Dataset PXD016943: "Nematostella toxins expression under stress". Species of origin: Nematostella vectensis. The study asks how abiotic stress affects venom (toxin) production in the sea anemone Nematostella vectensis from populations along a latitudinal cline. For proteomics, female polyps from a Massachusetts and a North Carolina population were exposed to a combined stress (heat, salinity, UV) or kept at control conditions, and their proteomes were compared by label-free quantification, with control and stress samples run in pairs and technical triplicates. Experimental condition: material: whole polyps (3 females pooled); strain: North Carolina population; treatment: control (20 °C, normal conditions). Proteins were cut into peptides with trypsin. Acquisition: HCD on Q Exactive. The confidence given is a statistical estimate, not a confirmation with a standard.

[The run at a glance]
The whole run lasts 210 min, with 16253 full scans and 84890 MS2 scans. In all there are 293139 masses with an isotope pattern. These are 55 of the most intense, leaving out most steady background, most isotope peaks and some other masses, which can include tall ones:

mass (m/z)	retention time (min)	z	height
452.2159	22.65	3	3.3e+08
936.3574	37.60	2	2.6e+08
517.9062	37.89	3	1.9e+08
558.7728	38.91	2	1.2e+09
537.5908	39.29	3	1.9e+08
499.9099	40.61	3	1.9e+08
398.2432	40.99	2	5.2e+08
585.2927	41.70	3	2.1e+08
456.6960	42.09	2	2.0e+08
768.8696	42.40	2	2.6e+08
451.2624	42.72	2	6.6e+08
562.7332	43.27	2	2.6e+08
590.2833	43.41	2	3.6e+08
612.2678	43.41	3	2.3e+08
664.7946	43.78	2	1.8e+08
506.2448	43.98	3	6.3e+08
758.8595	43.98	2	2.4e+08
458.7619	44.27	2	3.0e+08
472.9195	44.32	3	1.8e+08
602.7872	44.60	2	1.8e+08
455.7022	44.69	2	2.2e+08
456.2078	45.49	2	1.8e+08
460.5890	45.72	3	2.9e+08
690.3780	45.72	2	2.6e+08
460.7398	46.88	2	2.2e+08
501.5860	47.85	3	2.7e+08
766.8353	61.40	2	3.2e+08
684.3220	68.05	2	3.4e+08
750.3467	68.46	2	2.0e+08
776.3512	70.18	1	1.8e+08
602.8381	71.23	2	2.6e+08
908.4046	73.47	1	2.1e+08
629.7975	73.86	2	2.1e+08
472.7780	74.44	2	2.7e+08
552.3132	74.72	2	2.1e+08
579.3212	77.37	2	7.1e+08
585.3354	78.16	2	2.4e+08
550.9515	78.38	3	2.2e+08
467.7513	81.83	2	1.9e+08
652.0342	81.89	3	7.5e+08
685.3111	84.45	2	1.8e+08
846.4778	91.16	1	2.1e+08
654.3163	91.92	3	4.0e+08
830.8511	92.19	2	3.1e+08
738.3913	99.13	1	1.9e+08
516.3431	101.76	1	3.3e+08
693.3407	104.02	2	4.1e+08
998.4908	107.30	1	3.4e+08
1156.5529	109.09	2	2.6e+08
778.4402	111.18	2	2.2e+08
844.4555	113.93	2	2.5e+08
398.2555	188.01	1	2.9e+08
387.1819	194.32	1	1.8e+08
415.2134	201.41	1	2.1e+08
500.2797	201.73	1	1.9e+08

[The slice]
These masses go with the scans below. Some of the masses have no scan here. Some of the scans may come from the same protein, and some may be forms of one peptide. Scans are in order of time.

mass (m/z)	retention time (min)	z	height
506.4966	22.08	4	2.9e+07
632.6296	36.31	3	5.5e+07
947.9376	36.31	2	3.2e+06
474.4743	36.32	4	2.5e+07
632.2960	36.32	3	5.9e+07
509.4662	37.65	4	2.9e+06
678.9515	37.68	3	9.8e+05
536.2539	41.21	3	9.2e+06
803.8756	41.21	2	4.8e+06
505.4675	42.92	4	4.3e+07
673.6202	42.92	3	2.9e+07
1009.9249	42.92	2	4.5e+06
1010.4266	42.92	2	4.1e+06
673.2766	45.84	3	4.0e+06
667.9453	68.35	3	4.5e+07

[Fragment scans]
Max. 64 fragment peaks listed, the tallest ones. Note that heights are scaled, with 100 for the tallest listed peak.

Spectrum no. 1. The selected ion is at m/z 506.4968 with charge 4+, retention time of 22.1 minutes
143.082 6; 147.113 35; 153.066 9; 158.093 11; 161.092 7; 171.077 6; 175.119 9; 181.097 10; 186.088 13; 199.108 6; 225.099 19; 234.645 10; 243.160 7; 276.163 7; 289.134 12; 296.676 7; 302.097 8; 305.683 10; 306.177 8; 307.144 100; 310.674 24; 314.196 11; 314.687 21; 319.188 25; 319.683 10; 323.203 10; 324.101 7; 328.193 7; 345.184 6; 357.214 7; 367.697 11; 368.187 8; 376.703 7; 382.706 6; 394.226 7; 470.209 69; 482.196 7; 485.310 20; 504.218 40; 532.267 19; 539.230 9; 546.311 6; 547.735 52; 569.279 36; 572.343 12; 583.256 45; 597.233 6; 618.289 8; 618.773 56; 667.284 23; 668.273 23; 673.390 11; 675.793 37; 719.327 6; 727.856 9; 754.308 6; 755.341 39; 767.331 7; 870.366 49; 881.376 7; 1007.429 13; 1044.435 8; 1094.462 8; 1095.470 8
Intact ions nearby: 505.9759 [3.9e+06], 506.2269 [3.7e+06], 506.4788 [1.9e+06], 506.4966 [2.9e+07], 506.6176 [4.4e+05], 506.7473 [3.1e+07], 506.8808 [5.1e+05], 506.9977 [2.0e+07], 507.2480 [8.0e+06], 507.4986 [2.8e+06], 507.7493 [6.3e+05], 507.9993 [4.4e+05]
Assignment: KKLDSTNAASHDGEVYC(+57.02)K (99%)
Protein: LIM zinc-binding domain-containing protein (NEMVEDRAFT_v1g214299, A7SLW0)
Fragment ions: 143.082 internal-AA; 147.113 y1; 158.093 internal-NA-CO; 186.088 internal-NA; 225.099 internal-SH; 234.645 b4-NH3²⁺; 243.160 b4²⁺; 289.134 y2-H2O; 302.097 internal-DGE; 307.144 y2; 324.101 internal-YC(+57.02); 328.193 b6-H2O²⁺; 357.214 internal-KLD; 470.209 y3; 485.310 b4; 504.218 y8²⁺; 547.735 y9²⁺; 569.279 y4; 572.343 b5; 583.256 y10²⁺; 618.773 y11²⁺; 667.284 y12-NH3²⁺; 673.390 b6; 675.793 y12²⁺; 727.856 b14²⁺; 755.341 y6; 870.366 y7; 1007.429 y8; 1094.462 y9; 1095.470 y9 iso1

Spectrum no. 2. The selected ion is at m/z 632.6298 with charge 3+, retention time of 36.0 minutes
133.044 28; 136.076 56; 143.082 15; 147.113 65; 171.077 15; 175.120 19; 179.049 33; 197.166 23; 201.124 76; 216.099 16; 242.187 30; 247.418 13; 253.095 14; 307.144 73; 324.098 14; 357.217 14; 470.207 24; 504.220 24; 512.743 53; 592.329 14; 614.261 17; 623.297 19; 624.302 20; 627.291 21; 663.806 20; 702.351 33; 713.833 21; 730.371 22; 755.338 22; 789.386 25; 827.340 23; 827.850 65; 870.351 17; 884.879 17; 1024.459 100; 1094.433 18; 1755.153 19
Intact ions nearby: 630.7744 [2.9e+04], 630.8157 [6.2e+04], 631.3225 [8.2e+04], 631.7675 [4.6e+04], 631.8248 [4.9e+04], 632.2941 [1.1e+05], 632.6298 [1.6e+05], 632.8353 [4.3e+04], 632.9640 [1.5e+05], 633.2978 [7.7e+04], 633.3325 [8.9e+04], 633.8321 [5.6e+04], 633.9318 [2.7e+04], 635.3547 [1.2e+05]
Assignment: KLDSTNAASHDGEVYC(+57.02)K with an M+1 precursor (99%)
Protein: LIM zinc-binding domain-containing protein (NEMVEDRAFT_v1g214299, A7SLW0)
Fragment ions: 133.044 Imm-C(cam); 136.076 Imm-Y; 147.113 y1; 242.187 b2; 307.144 y2; 357.217 b3; 470.207 y3; 504.220 y8²⁺; 663.806 b13²⁺; 730.371 b7; 755.338 y6; 827.340 y15²⁺; 870.351 y7

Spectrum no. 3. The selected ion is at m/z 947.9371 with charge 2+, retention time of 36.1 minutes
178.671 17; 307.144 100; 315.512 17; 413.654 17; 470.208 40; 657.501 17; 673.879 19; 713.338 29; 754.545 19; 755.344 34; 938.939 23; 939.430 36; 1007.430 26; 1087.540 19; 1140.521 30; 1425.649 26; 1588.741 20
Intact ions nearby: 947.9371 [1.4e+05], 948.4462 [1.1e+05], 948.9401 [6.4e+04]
Relative to scan 1, the neutral mass is about 128.10 Da lighter. Shared peaks include scan 1's y2, y3, y6 and y8.
Assignment: KLDSTNAASHDGEVYC(+57.02)K (90%)
Protein: LIM zinc-binding domain-containing protein (NEMVEDRAFT_v1g214299, A7SLW0)
Fragment ions: 307.144 y2; 470.208 y3; 713.338 b14²⁺; 755.344 y6; 938.939 precursor-H2O²⁺; 939.430 precursor-NH3²⁺; 1007.430 y8; 1140.521 b11; 1425.649 b14; 1588.741 b15

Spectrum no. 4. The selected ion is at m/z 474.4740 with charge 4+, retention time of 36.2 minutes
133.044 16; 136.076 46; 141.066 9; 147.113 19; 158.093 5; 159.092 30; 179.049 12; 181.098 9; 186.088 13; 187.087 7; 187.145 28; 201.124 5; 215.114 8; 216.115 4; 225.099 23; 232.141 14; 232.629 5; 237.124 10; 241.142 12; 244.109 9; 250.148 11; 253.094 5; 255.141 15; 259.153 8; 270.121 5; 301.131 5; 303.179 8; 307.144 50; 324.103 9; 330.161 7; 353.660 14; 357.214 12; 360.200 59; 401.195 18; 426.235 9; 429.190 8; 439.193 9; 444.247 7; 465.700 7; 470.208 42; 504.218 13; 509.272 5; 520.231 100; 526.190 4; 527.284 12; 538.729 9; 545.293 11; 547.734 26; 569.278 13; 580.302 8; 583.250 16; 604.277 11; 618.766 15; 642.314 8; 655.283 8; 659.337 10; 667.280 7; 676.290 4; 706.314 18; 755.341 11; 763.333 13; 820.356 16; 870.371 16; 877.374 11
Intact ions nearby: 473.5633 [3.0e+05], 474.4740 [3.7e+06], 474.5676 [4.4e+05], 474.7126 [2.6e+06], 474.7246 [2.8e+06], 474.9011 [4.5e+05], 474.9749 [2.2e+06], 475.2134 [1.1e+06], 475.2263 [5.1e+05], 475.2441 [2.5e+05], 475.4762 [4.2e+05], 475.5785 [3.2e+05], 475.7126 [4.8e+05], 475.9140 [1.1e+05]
The same neutral mass as scan 3, at another charge and at about the same time. The peaks in common include scan 3's y2, y3 and y6.
Assignment: KLDSTNAASHDGEVYC(+57.02)K (99%)
Protein: LIM zinc-binding domain-containing protein (NEMVEDRAFT_v1g214299, A7SLW0)
Fragment ions: 133.044 Imm-C(cam); 136.076 Imm-Y; 147.113 y1; 307.144 y2; 357.214 b3; 426.235 b4-H2O; 444.247 b4; 470.208 y3; 504.218 y8²⁺; 527.284 b5-H2O; 538.729 y9-H2O²⁺; 545.293 b5; 547.734 y9²⁺; 569.278 y4; 583.250 y10²⁺; 618.766 y11²⁺; 642.314 b6-NH3; 655.283 b13-NH3²⁺; 659.337 b6; 667.280 y12-NH3²⁺; 755.341 y6; 870.371 y7

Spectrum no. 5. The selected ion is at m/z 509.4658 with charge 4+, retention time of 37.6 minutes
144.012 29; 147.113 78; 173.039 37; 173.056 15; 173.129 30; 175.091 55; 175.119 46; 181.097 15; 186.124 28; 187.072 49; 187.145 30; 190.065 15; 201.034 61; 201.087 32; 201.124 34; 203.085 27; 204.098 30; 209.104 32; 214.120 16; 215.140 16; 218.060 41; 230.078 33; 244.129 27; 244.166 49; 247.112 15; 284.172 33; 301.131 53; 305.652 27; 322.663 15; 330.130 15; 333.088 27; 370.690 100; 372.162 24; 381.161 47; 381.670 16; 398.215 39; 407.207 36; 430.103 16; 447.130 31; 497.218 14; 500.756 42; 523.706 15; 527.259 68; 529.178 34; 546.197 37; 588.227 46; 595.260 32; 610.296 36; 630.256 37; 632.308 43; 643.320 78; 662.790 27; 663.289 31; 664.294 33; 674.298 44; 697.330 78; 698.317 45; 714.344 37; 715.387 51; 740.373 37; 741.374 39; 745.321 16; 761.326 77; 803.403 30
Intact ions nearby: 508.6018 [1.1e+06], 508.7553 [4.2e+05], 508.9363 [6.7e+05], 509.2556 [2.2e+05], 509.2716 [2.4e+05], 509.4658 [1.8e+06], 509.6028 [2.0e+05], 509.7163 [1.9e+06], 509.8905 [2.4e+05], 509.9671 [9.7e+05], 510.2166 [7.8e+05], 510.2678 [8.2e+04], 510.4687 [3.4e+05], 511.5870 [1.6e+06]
Assignment: C(+57.02)GDNVYHAEEVSM(+15.99)ENHK (99%)
Protein: LIM zinc-binding domain-containing protein (NEMVEDRAFT_v1g214299, A7SLW0)
Fragment ions: 147.113 y1; 190.065 a2; 218.060 b2; 284.172 y2; 330.130 internal-AEE; 333.088 b3; 372.162 y6-H2O²⁺; 381.161 y6²⁺; 398.215 y3; 430.103 b4-NH3; 447.130 b4; 497.218 y12³⁺; 523.706 b9²⁺; 527.259 y4; 529.178 b5-NH3; 546.197 b5; 588.227 b10²⁺; 595.260 y10²⁺; 610.296 y5-CH4SO; 630.256 b16³⁺; 674.298 y5; 697.330 y6-CH4SO; 745.321 y12²⁺; 761.326 y6

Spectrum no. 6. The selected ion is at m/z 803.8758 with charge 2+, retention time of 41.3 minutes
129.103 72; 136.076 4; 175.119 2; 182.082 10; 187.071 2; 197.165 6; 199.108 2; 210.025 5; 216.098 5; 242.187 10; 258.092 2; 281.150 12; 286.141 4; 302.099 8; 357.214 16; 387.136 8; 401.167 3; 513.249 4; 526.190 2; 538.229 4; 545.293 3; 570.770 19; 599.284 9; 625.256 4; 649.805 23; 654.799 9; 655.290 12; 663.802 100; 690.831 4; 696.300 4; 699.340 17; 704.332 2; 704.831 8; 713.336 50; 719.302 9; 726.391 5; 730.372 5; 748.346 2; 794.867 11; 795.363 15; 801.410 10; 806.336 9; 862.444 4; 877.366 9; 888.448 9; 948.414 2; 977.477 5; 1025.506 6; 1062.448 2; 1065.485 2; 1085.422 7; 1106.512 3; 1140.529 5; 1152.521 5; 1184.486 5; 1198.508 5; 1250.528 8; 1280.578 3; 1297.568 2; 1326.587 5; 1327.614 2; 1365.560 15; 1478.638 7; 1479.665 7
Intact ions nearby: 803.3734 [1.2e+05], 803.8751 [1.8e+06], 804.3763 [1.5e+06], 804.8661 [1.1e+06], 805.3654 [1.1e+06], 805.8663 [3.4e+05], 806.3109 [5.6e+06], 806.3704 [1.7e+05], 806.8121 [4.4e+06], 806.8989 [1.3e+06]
Against scan 3, the neutral mass is about 288.12 Da lighter. The peaks in common include that scan's b11 and b14²⁺. Moved by the same mass: scan 3's y3 to 182.082 (y1 here), y8 to 719.302 (y6 here).
Assignment: KLDSTNAASHDGEVY (99%)
Protein: LIM zinc-binding domain-containing protein (NEMVEDRAFT_v1g214299, A7SLW0)
Fragment ions: 136.076 Imm-Y; 182.082 y1; 187.071 internal-GE; 216.098 internal-TN; 242.187 b2; 281.150 y2; 286.141 internal-GEV; 302.099 internal-DGE; 357.214 b3; 401.167 internal-DGEV; 513.249 b10²⁺; 545.293 b5; 570.770 b11²⁺; 599.284 b12²⁺; 654.799 b13-H2O²⁺; 655.290 b13-NH3²⁺; 663.802 b13²⁺; 704.332 b14-H2O²⁺; 704.831 b14-NH3²⁺; 713.336 b14²⁺; 719.302 y6; 730.372 b7; 794.867 precursor-H2O²⁺; 795.363 precursor-NH3²⁺; 801.410 b8; 806.336 y7; 877.366 y8; 888.448 b9; 948.414 y9; 1025.506 b10; 1062.448 y10; 1140.529 b11; 1250.528 y12; 1326.587 b13; 1365.560 y13; 1478.638 y14

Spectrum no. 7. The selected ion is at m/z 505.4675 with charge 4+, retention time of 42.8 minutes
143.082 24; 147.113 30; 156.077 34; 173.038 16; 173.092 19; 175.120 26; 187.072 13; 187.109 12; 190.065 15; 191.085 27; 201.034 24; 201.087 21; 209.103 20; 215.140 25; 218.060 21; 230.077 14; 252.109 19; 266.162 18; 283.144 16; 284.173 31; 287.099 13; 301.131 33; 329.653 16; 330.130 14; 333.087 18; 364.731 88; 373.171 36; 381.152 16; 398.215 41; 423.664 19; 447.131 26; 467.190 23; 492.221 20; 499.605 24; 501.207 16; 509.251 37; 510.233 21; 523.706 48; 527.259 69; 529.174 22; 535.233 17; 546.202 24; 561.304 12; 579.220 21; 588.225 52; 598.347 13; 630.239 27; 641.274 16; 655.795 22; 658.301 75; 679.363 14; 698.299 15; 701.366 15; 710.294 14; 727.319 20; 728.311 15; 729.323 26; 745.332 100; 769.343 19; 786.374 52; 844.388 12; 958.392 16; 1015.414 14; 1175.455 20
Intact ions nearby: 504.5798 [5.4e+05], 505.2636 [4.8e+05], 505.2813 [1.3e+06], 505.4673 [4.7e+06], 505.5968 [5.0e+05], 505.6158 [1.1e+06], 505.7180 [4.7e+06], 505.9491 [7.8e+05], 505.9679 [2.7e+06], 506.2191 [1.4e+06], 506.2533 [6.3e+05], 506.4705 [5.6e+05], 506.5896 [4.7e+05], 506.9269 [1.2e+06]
Compared with scan 5, the neutral mass is about 15.99 Da lighter. Recurring here: that scan's b4, b5, b9²⁺, b10²⁺, y1, y2, y3 and y4. Shifted by that mass, divided by the ion's charge: scan 5's y5 to 658.301, y6 to 745.332, y6²⁺ to 373.171.
Assignment: C(+57.02)GDNVYHAEEVSMENHK (99%)
Protein: LIM zinc-binding domain-containing protein (NEMVEDRAFT_v1g214299, A7SLW0)
Fragment ions: 147.113 y1; 173.092 internal-AE-CO; 187.109 internal-VS; 190.065 a2; 201.087 internal-AE; 209.103 internal-HA; 218.060 b2; 230.077 internal-DN; 252.109 internal-NH; 266.162 y2-H2O; 284.173 y2; 287.099 internal-GDN; 301.131 internal-YH; 329.653 y5²⁺; 330.130 internal-AEE; 333.087 b3; 373.171 y6²⁺; 381.152 internal-ENH; 398.215 y3; 423.664 b7²⁺; 447.131 b4; 467.190 internal-HAEE; 501.207 precursor-NH3⁴⁺; 509.251 y4-H2O; 510.233 y4-NH3; 523.706 b9²⁺; 527.259 y4; 529.174 b5-NH3; 546.202 b5; 579.220 b10-H2O²⁺; 588.225 b10²⁺; 641.274 y5-NH3; 655.795 y11²⁺; 658.301 y5; 727.319 y6-H2O; 728.311 y6-NH3; 745.332 y6; 1175.455 b10

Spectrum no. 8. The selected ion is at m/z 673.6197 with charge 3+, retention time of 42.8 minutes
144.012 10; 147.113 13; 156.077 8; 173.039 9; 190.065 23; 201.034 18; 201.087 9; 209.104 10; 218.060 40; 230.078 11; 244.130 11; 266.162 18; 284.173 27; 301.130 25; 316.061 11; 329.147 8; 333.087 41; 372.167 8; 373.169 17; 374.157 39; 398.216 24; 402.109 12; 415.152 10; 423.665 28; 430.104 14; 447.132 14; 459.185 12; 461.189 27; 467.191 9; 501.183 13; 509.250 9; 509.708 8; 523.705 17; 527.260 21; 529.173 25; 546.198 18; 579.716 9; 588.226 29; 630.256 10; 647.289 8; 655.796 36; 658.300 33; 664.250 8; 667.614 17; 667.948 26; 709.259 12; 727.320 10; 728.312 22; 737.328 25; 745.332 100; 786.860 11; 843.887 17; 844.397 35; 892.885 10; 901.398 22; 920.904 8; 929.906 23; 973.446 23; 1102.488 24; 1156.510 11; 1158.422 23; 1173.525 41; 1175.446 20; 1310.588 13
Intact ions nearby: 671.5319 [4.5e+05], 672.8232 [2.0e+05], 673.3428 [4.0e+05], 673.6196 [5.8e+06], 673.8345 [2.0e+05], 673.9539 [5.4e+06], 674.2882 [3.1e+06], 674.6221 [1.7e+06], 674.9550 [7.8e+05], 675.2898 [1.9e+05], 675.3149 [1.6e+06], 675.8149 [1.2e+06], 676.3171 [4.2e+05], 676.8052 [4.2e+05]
Same neutral mass as scan 7, in a different charge state and at about the same time. Recurring here: that scan's y1, y2, y3, y4, y5, y6, y6²⁺ and y11²⁺.
Assignment: C(+57.02)GDNVYHAEEVSMENHK (99%)
Protein: LIM zinc-binding domain-containing protein (NEMVEDRAFT_v1g214299, A7SLW0)
Fragment ions: 147.113 y1; 190.065 a2; 201.087 internal-AE; 209.104 internal-HA; 218.060 b2; 230.078 internal-DN; 266.162 y2-H2O; 284.173 y2; 301.130 internal-YH; 329.147 internal-DNV; 333.087 b3; 372.167 internal-YHA; 373.169 y6²⁺; 398.216 y3; 415.152 b7-NH3²⁺; 423.665 b7²⁺; 430.104 b4-NH3; 447.132 b4; 459.185 b8²⁺; 467.191 internal-HAEE; 509.250 y4-H2O; 523.705 b9²⁺; 527.260 y4; 529.173 b5-NH3; 546.198 b5; 579.716 b10-NH3²⁺; 588.226 b10²⁺; 647.289 y11-NH3²⁺; 655.796 y11²⁺; 658.300 y5; 667.614 precursor-H2O³⁺; 667.948 precursor-NH3³⁺; 709.259 b6; 727.320 y6-H2O; 728.312 y6-NH3; 737.328 y12²⁺; 745.332 y6; 786.860 y13²⁺; 843.887 y14²⁺; 844.397 y7; 892.885 y15-NH3²⁺; 901.398 y15²⁺; 920.904 y16-H2O²⁺; 929.906 y16²⁺; 973.446 y8; 1102.488 y9; 1158.422 b10-NH3; 1173.525 y10; 1175.446 b10; 1310.588 y11

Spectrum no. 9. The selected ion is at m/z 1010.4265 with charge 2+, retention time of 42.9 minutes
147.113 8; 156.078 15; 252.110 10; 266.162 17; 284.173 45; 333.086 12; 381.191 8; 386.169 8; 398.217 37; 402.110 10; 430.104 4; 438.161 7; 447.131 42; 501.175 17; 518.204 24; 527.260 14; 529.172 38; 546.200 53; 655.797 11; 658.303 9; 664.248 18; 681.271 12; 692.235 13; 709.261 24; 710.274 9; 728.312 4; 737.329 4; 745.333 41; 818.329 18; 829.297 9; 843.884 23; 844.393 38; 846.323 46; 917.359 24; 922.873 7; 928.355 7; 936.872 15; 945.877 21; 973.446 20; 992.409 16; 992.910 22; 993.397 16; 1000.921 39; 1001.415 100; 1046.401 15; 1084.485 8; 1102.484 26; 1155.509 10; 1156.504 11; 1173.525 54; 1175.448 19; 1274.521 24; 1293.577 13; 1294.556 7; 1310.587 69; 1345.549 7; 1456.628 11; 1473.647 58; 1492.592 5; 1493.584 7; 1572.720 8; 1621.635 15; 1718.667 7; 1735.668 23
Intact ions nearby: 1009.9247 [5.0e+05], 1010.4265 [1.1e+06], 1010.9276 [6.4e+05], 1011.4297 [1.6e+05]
Assignment: C(+57.02)GDNVYHAEEVSMENHK with an M+1 precursor (99%)
Protein: LIM zinc-binding domain-containing protein (NEMVEDRAFT_v1g214299, A7SLW0)
Fragment ions: 147.113 y1; 252.110 internal-NH; 266.162 y2-H2O; 284.173 y2; 333.086 b3; 381.191 y3-NH3; 386.169 internal-GDNV; 398.217 y3; 430.104 b4-NH3; 447.131 b4; 518.204 a5; 527.260 y4; 529.172 b5-NH3; 546.200 b5; 655.797 y11²⁺; 658.303 y5; 681.271 b12²⁺; 692.235 b6-NH3; 709.261 b6; 728.312 y6-NH3; 737.329 y12²⁺; 745.333 y6; 818.329 a7; 829.297 b7-NH3; 843.884 y14²⁺; 844.393 y7; 846.323 b7; 917.359 b8; 928.355 b16-NH3²⁺; 936.872 b16²⁺; 973.446 y8; 1000.921 precursor-H2O²⁺; 1001.415 precursor-NH3²⁺; 1046.401 b9; 1084.485 y9-H2O; 1102.484 y9; 1155.509 y10-H2O; 1156.504 y10-NH3; 1173.525 y10; 1175.448 b10; 1274.521 b11; 1310.587 y11; 1456.628 y12-NH3; 1473.647 y12; 1492.592 b13; 1493.584 b13 iso1; 1572.720 y13; 1621.635 b14; 1735.668 b15

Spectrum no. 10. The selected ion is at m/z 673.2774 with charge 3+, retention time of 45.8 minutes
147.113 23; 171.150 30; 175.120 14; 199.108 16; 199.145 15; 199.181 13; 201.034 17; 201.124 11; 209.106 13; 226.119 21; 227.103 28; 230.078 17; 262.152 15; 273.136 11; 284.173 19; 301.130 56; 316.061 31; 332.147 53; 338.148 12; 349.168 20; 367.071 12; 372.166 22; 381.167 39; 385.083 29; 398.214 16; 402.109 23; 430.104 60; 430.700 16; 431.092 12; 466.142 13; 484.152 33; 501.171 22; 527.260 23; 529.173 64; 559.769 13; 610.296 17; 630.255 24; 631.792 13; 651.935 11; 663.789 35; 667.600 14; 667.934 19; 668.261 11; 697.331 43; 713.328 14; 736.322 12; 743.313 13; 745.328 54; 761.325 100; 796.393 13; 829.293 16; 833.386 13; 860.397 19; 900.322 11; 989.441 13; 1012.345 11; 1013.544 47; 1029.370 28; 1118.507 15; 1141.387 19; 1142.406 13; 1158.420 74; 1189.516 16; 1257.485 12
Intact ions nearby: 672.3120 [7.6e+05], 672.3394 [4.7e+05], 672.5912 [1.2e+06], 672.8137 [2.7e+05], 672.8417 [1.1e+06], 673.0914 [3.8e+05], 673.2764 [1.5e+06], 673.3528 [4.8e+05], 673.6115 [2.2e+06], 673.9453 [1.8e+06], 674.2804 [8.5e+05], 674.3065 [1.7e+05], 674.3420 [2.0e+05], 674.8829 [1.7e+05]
Compared with scan 5, the neutral mass is about 17.02 Da lighter. The peaks in common include scan 5's y1, y2, y3, y4, y6, y6²⁺ and y12²⁺. Moved by the same mass: scan 5's b2 to 201.034, b3 to 316.061, b4 to 430.104, b5 to 529.173.
Assignment: C(+39.99)GDNVYHAEEVSM(+15.99)ENHK (75%)
Protein: LIM zinc-binding domain-containing protein (NEMVEDRAFT_v1g214299, A7SLW0), if the peptide is right
Fragment ions: 147.113 y1; 201.034 b2; 209.106 internal-HA; 230.078 internal-DN; 273.136 internal-YH-CO; 284.173 y2; 301.130 internal-YH; 316.061 b3; 338.148 internal-HAE; 349.168 y6-CH4SO²⁺; 372.166 y6-H2O²⁺; 381.167 y6²⁺; 398.214 y3; 402.109 a4; 430.104 b4; 430.700 y7²⁺; 527.260 y4; 529.173 b5; 610.296 y5-CH4SO; 631.792 y11-CH4SO²⁺; 663.789 y11²⁺; 667.600 precursor-NH3³⁺; 667.934 precursor-NH3³⁺ iso1; 697.331 y6-CH4SO; 713.328 y12-CH4SO²⁺; 736.322 y12-H2O²⁺; 743.313 y6-H2O; 745.328 y12²⁺; 761.325 y6; 796.393 y7-CH4SO; 829.293 b7; 860.397 y7; 900.322 b8; 989.441 y8; 1012.345 b9-NH3; 1029.370 b9; 1141.387 b10-NH3; 1158.420 b10; 1189.516 y10; 1257.485 b11

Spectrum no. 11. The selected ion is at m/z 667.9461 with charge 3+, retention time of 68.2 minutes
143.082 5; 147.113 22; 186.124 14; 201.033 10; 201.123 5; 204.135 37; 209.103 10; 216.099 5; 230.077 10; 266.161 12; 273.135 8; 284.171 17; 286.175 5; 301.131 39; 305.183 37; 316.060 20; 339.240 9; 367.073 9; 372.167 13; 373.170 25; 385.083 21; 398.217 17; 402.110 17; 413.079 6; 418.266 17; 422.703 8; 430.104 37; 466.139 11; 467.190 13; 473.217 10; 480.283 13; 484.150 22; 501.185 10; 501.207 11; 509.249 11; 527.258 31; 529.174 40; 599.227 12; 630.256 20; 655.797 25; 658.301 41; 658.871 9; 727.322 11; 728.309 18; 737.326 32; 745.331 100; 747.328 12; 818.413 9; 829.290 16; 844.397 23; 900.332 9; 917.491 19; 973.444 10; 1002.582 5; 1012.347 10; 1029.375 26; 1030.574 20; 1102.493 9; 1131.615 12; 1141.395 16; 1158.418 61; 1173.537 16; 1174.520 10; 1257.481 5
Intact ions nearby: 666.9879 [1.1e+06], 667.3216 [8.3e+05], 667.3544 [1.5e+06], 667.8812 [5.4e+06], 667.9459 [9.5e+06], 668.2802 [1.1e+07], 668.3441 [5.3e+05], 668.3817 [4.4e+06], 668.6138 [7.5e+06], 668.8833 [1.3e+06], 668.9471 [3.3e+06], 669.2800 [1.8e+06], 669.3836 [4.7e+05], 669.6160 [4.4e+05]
Against scan 8, the neutral mass is about 17.02 Da lighter. Recurring here: that scan's y5, y6, y6²⁺, y7, y8, y9, y11²⁺ and y12²⁺. Moved by the same mass: that scan's b2 to 201.033, b3 to 316.060, b4 to 430.104, b5 to 529.174, b10 to 1158.418.
Assignment: C(+39.99)GDNVYHAEEVSMENHK (75%)
Protein: LIM zinc-binding domain-containing protein (NEMVEDRAFT_v1g214299, A7SLW0), if the peptide is right
Fragment ions: 147.113 y1; 201.033 b2; 209.103 internal-HA; 230.077 internal-DN; 266.161 y2-H2O; 273.135 internal-YH-CO; 284.171 y2; 301.131 internal-YH; 316.060 b3; 372.167 internal-YHA; 373.170 y6²⁺; 398.217 y3; 402.110 a4; 413.079 b4-NH3; 422.703 y7²⁺; 430.104 b4; 467.190 internal-HAEE; 501.207 internal-YHAE; 509.249 y4-H2O; 527.258 y4; 529.174 b5; 655.797 y11²⁺; 658.301 y5; 727.322 y6-H2O; 728.309 y6-NH3; 737.326 y12²⁺; 745.331 y6; 829.290 b7; 844.397 y7; 900.332 b8; 973.444 y8; 1012.347 b9-NH3; 1029.375 b9; 1102.493 y9; 1141.395 b10-NH3; 1158.418 b10; 1257.481 b11

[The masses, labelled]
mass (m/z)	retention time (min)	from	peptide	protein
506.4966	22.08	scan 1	KKLDSTNAASHDGEVYC(+57.02)K	LIM zinc-binding domain-containing protein (A7SLW0)
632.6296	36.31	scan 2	KLDSTNAASHDGEVYC(+57.02)K with an M+1 precursor	LIM zinc-binding domain-containing protein (A7SLW0)
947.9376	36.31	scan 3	KLDSTNAASHDGEVYC(+57.02)K	LIM zinc-binding domain-containing protein (A7SLW0)
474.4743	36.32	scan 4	KLDSTNAASHDGEVYC(+57.02)K	LIM zinc-binding domain-containing protein (A7SLW0)
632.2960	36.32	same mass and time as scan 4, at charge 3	KLDSTNAASHDGEVYC(+57.02)K	LIM zinc-binding domain-containing protein (A7SLW0)
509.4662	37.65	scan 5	C(+57.02)GDNVYHAEEVSM(+15.99)ENHK	LIM zinc-binding domain-containing protein (A7SLW0)
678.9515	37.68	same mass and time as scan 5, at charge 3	C(+57.02)GDNVYHAEEVSM(+15.99)ENHK	LIM zinc-binding domain-containing protein (A7SLW0)
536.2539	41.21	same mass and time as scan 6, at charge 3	KLDSTNAASHDGEVY	LIM zinc-binding domain-containing protein (A7SLW0)
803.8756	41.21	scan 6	KLDSTNAASHDGEVY	LIM zinc-binding domain-containing protein (A7SLW0)
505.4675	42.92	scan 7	C(+57.02)GDNVYHAEEVSMENHK	LIM zinc-binding domain-containing protein (A7SLW0)
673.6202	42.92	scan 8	C(+57.02)GDNVYHAEEVSMENHK	LIM zinc-binding domain-containing protein (A7SLW0)
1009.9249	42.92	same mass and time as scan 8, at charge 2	C(+57.02)GDNVYHAEEVSMENHK	LIM zinc-binding domain-containing protein (A7SLW0)
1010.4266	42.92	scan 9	C(+57.02)GDNVYHAEEVSMENHK with an M+1 precursor	LIM zinc-binding domain-containing protein (A7SLW0)
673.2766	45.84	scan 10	C(+39.99)GDNVYHAEEVSM(+15.99)ENHK (uncertain)	LIM zinc-binding domain-containing protein (A7SLW0), if the peptide is right
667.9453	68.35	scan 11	C(+39.99)GDNVYHAEEVSMENHK (uncertain)	LIM zinc-binding domain-containing protein (A7SLW0), if the peptide is right

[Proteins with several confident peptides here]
- Scans 1, 2, 3, 4, 5, 6, 7, 8 and 9: 4 peptides of LIM zinc-binding domain-containing protein (NEMVEDRAFT_v1g214299, A7SLW0). These scans cover residues 7-23 and 36-53 of its 162 residues. Scans 10 and 11 may belong here too.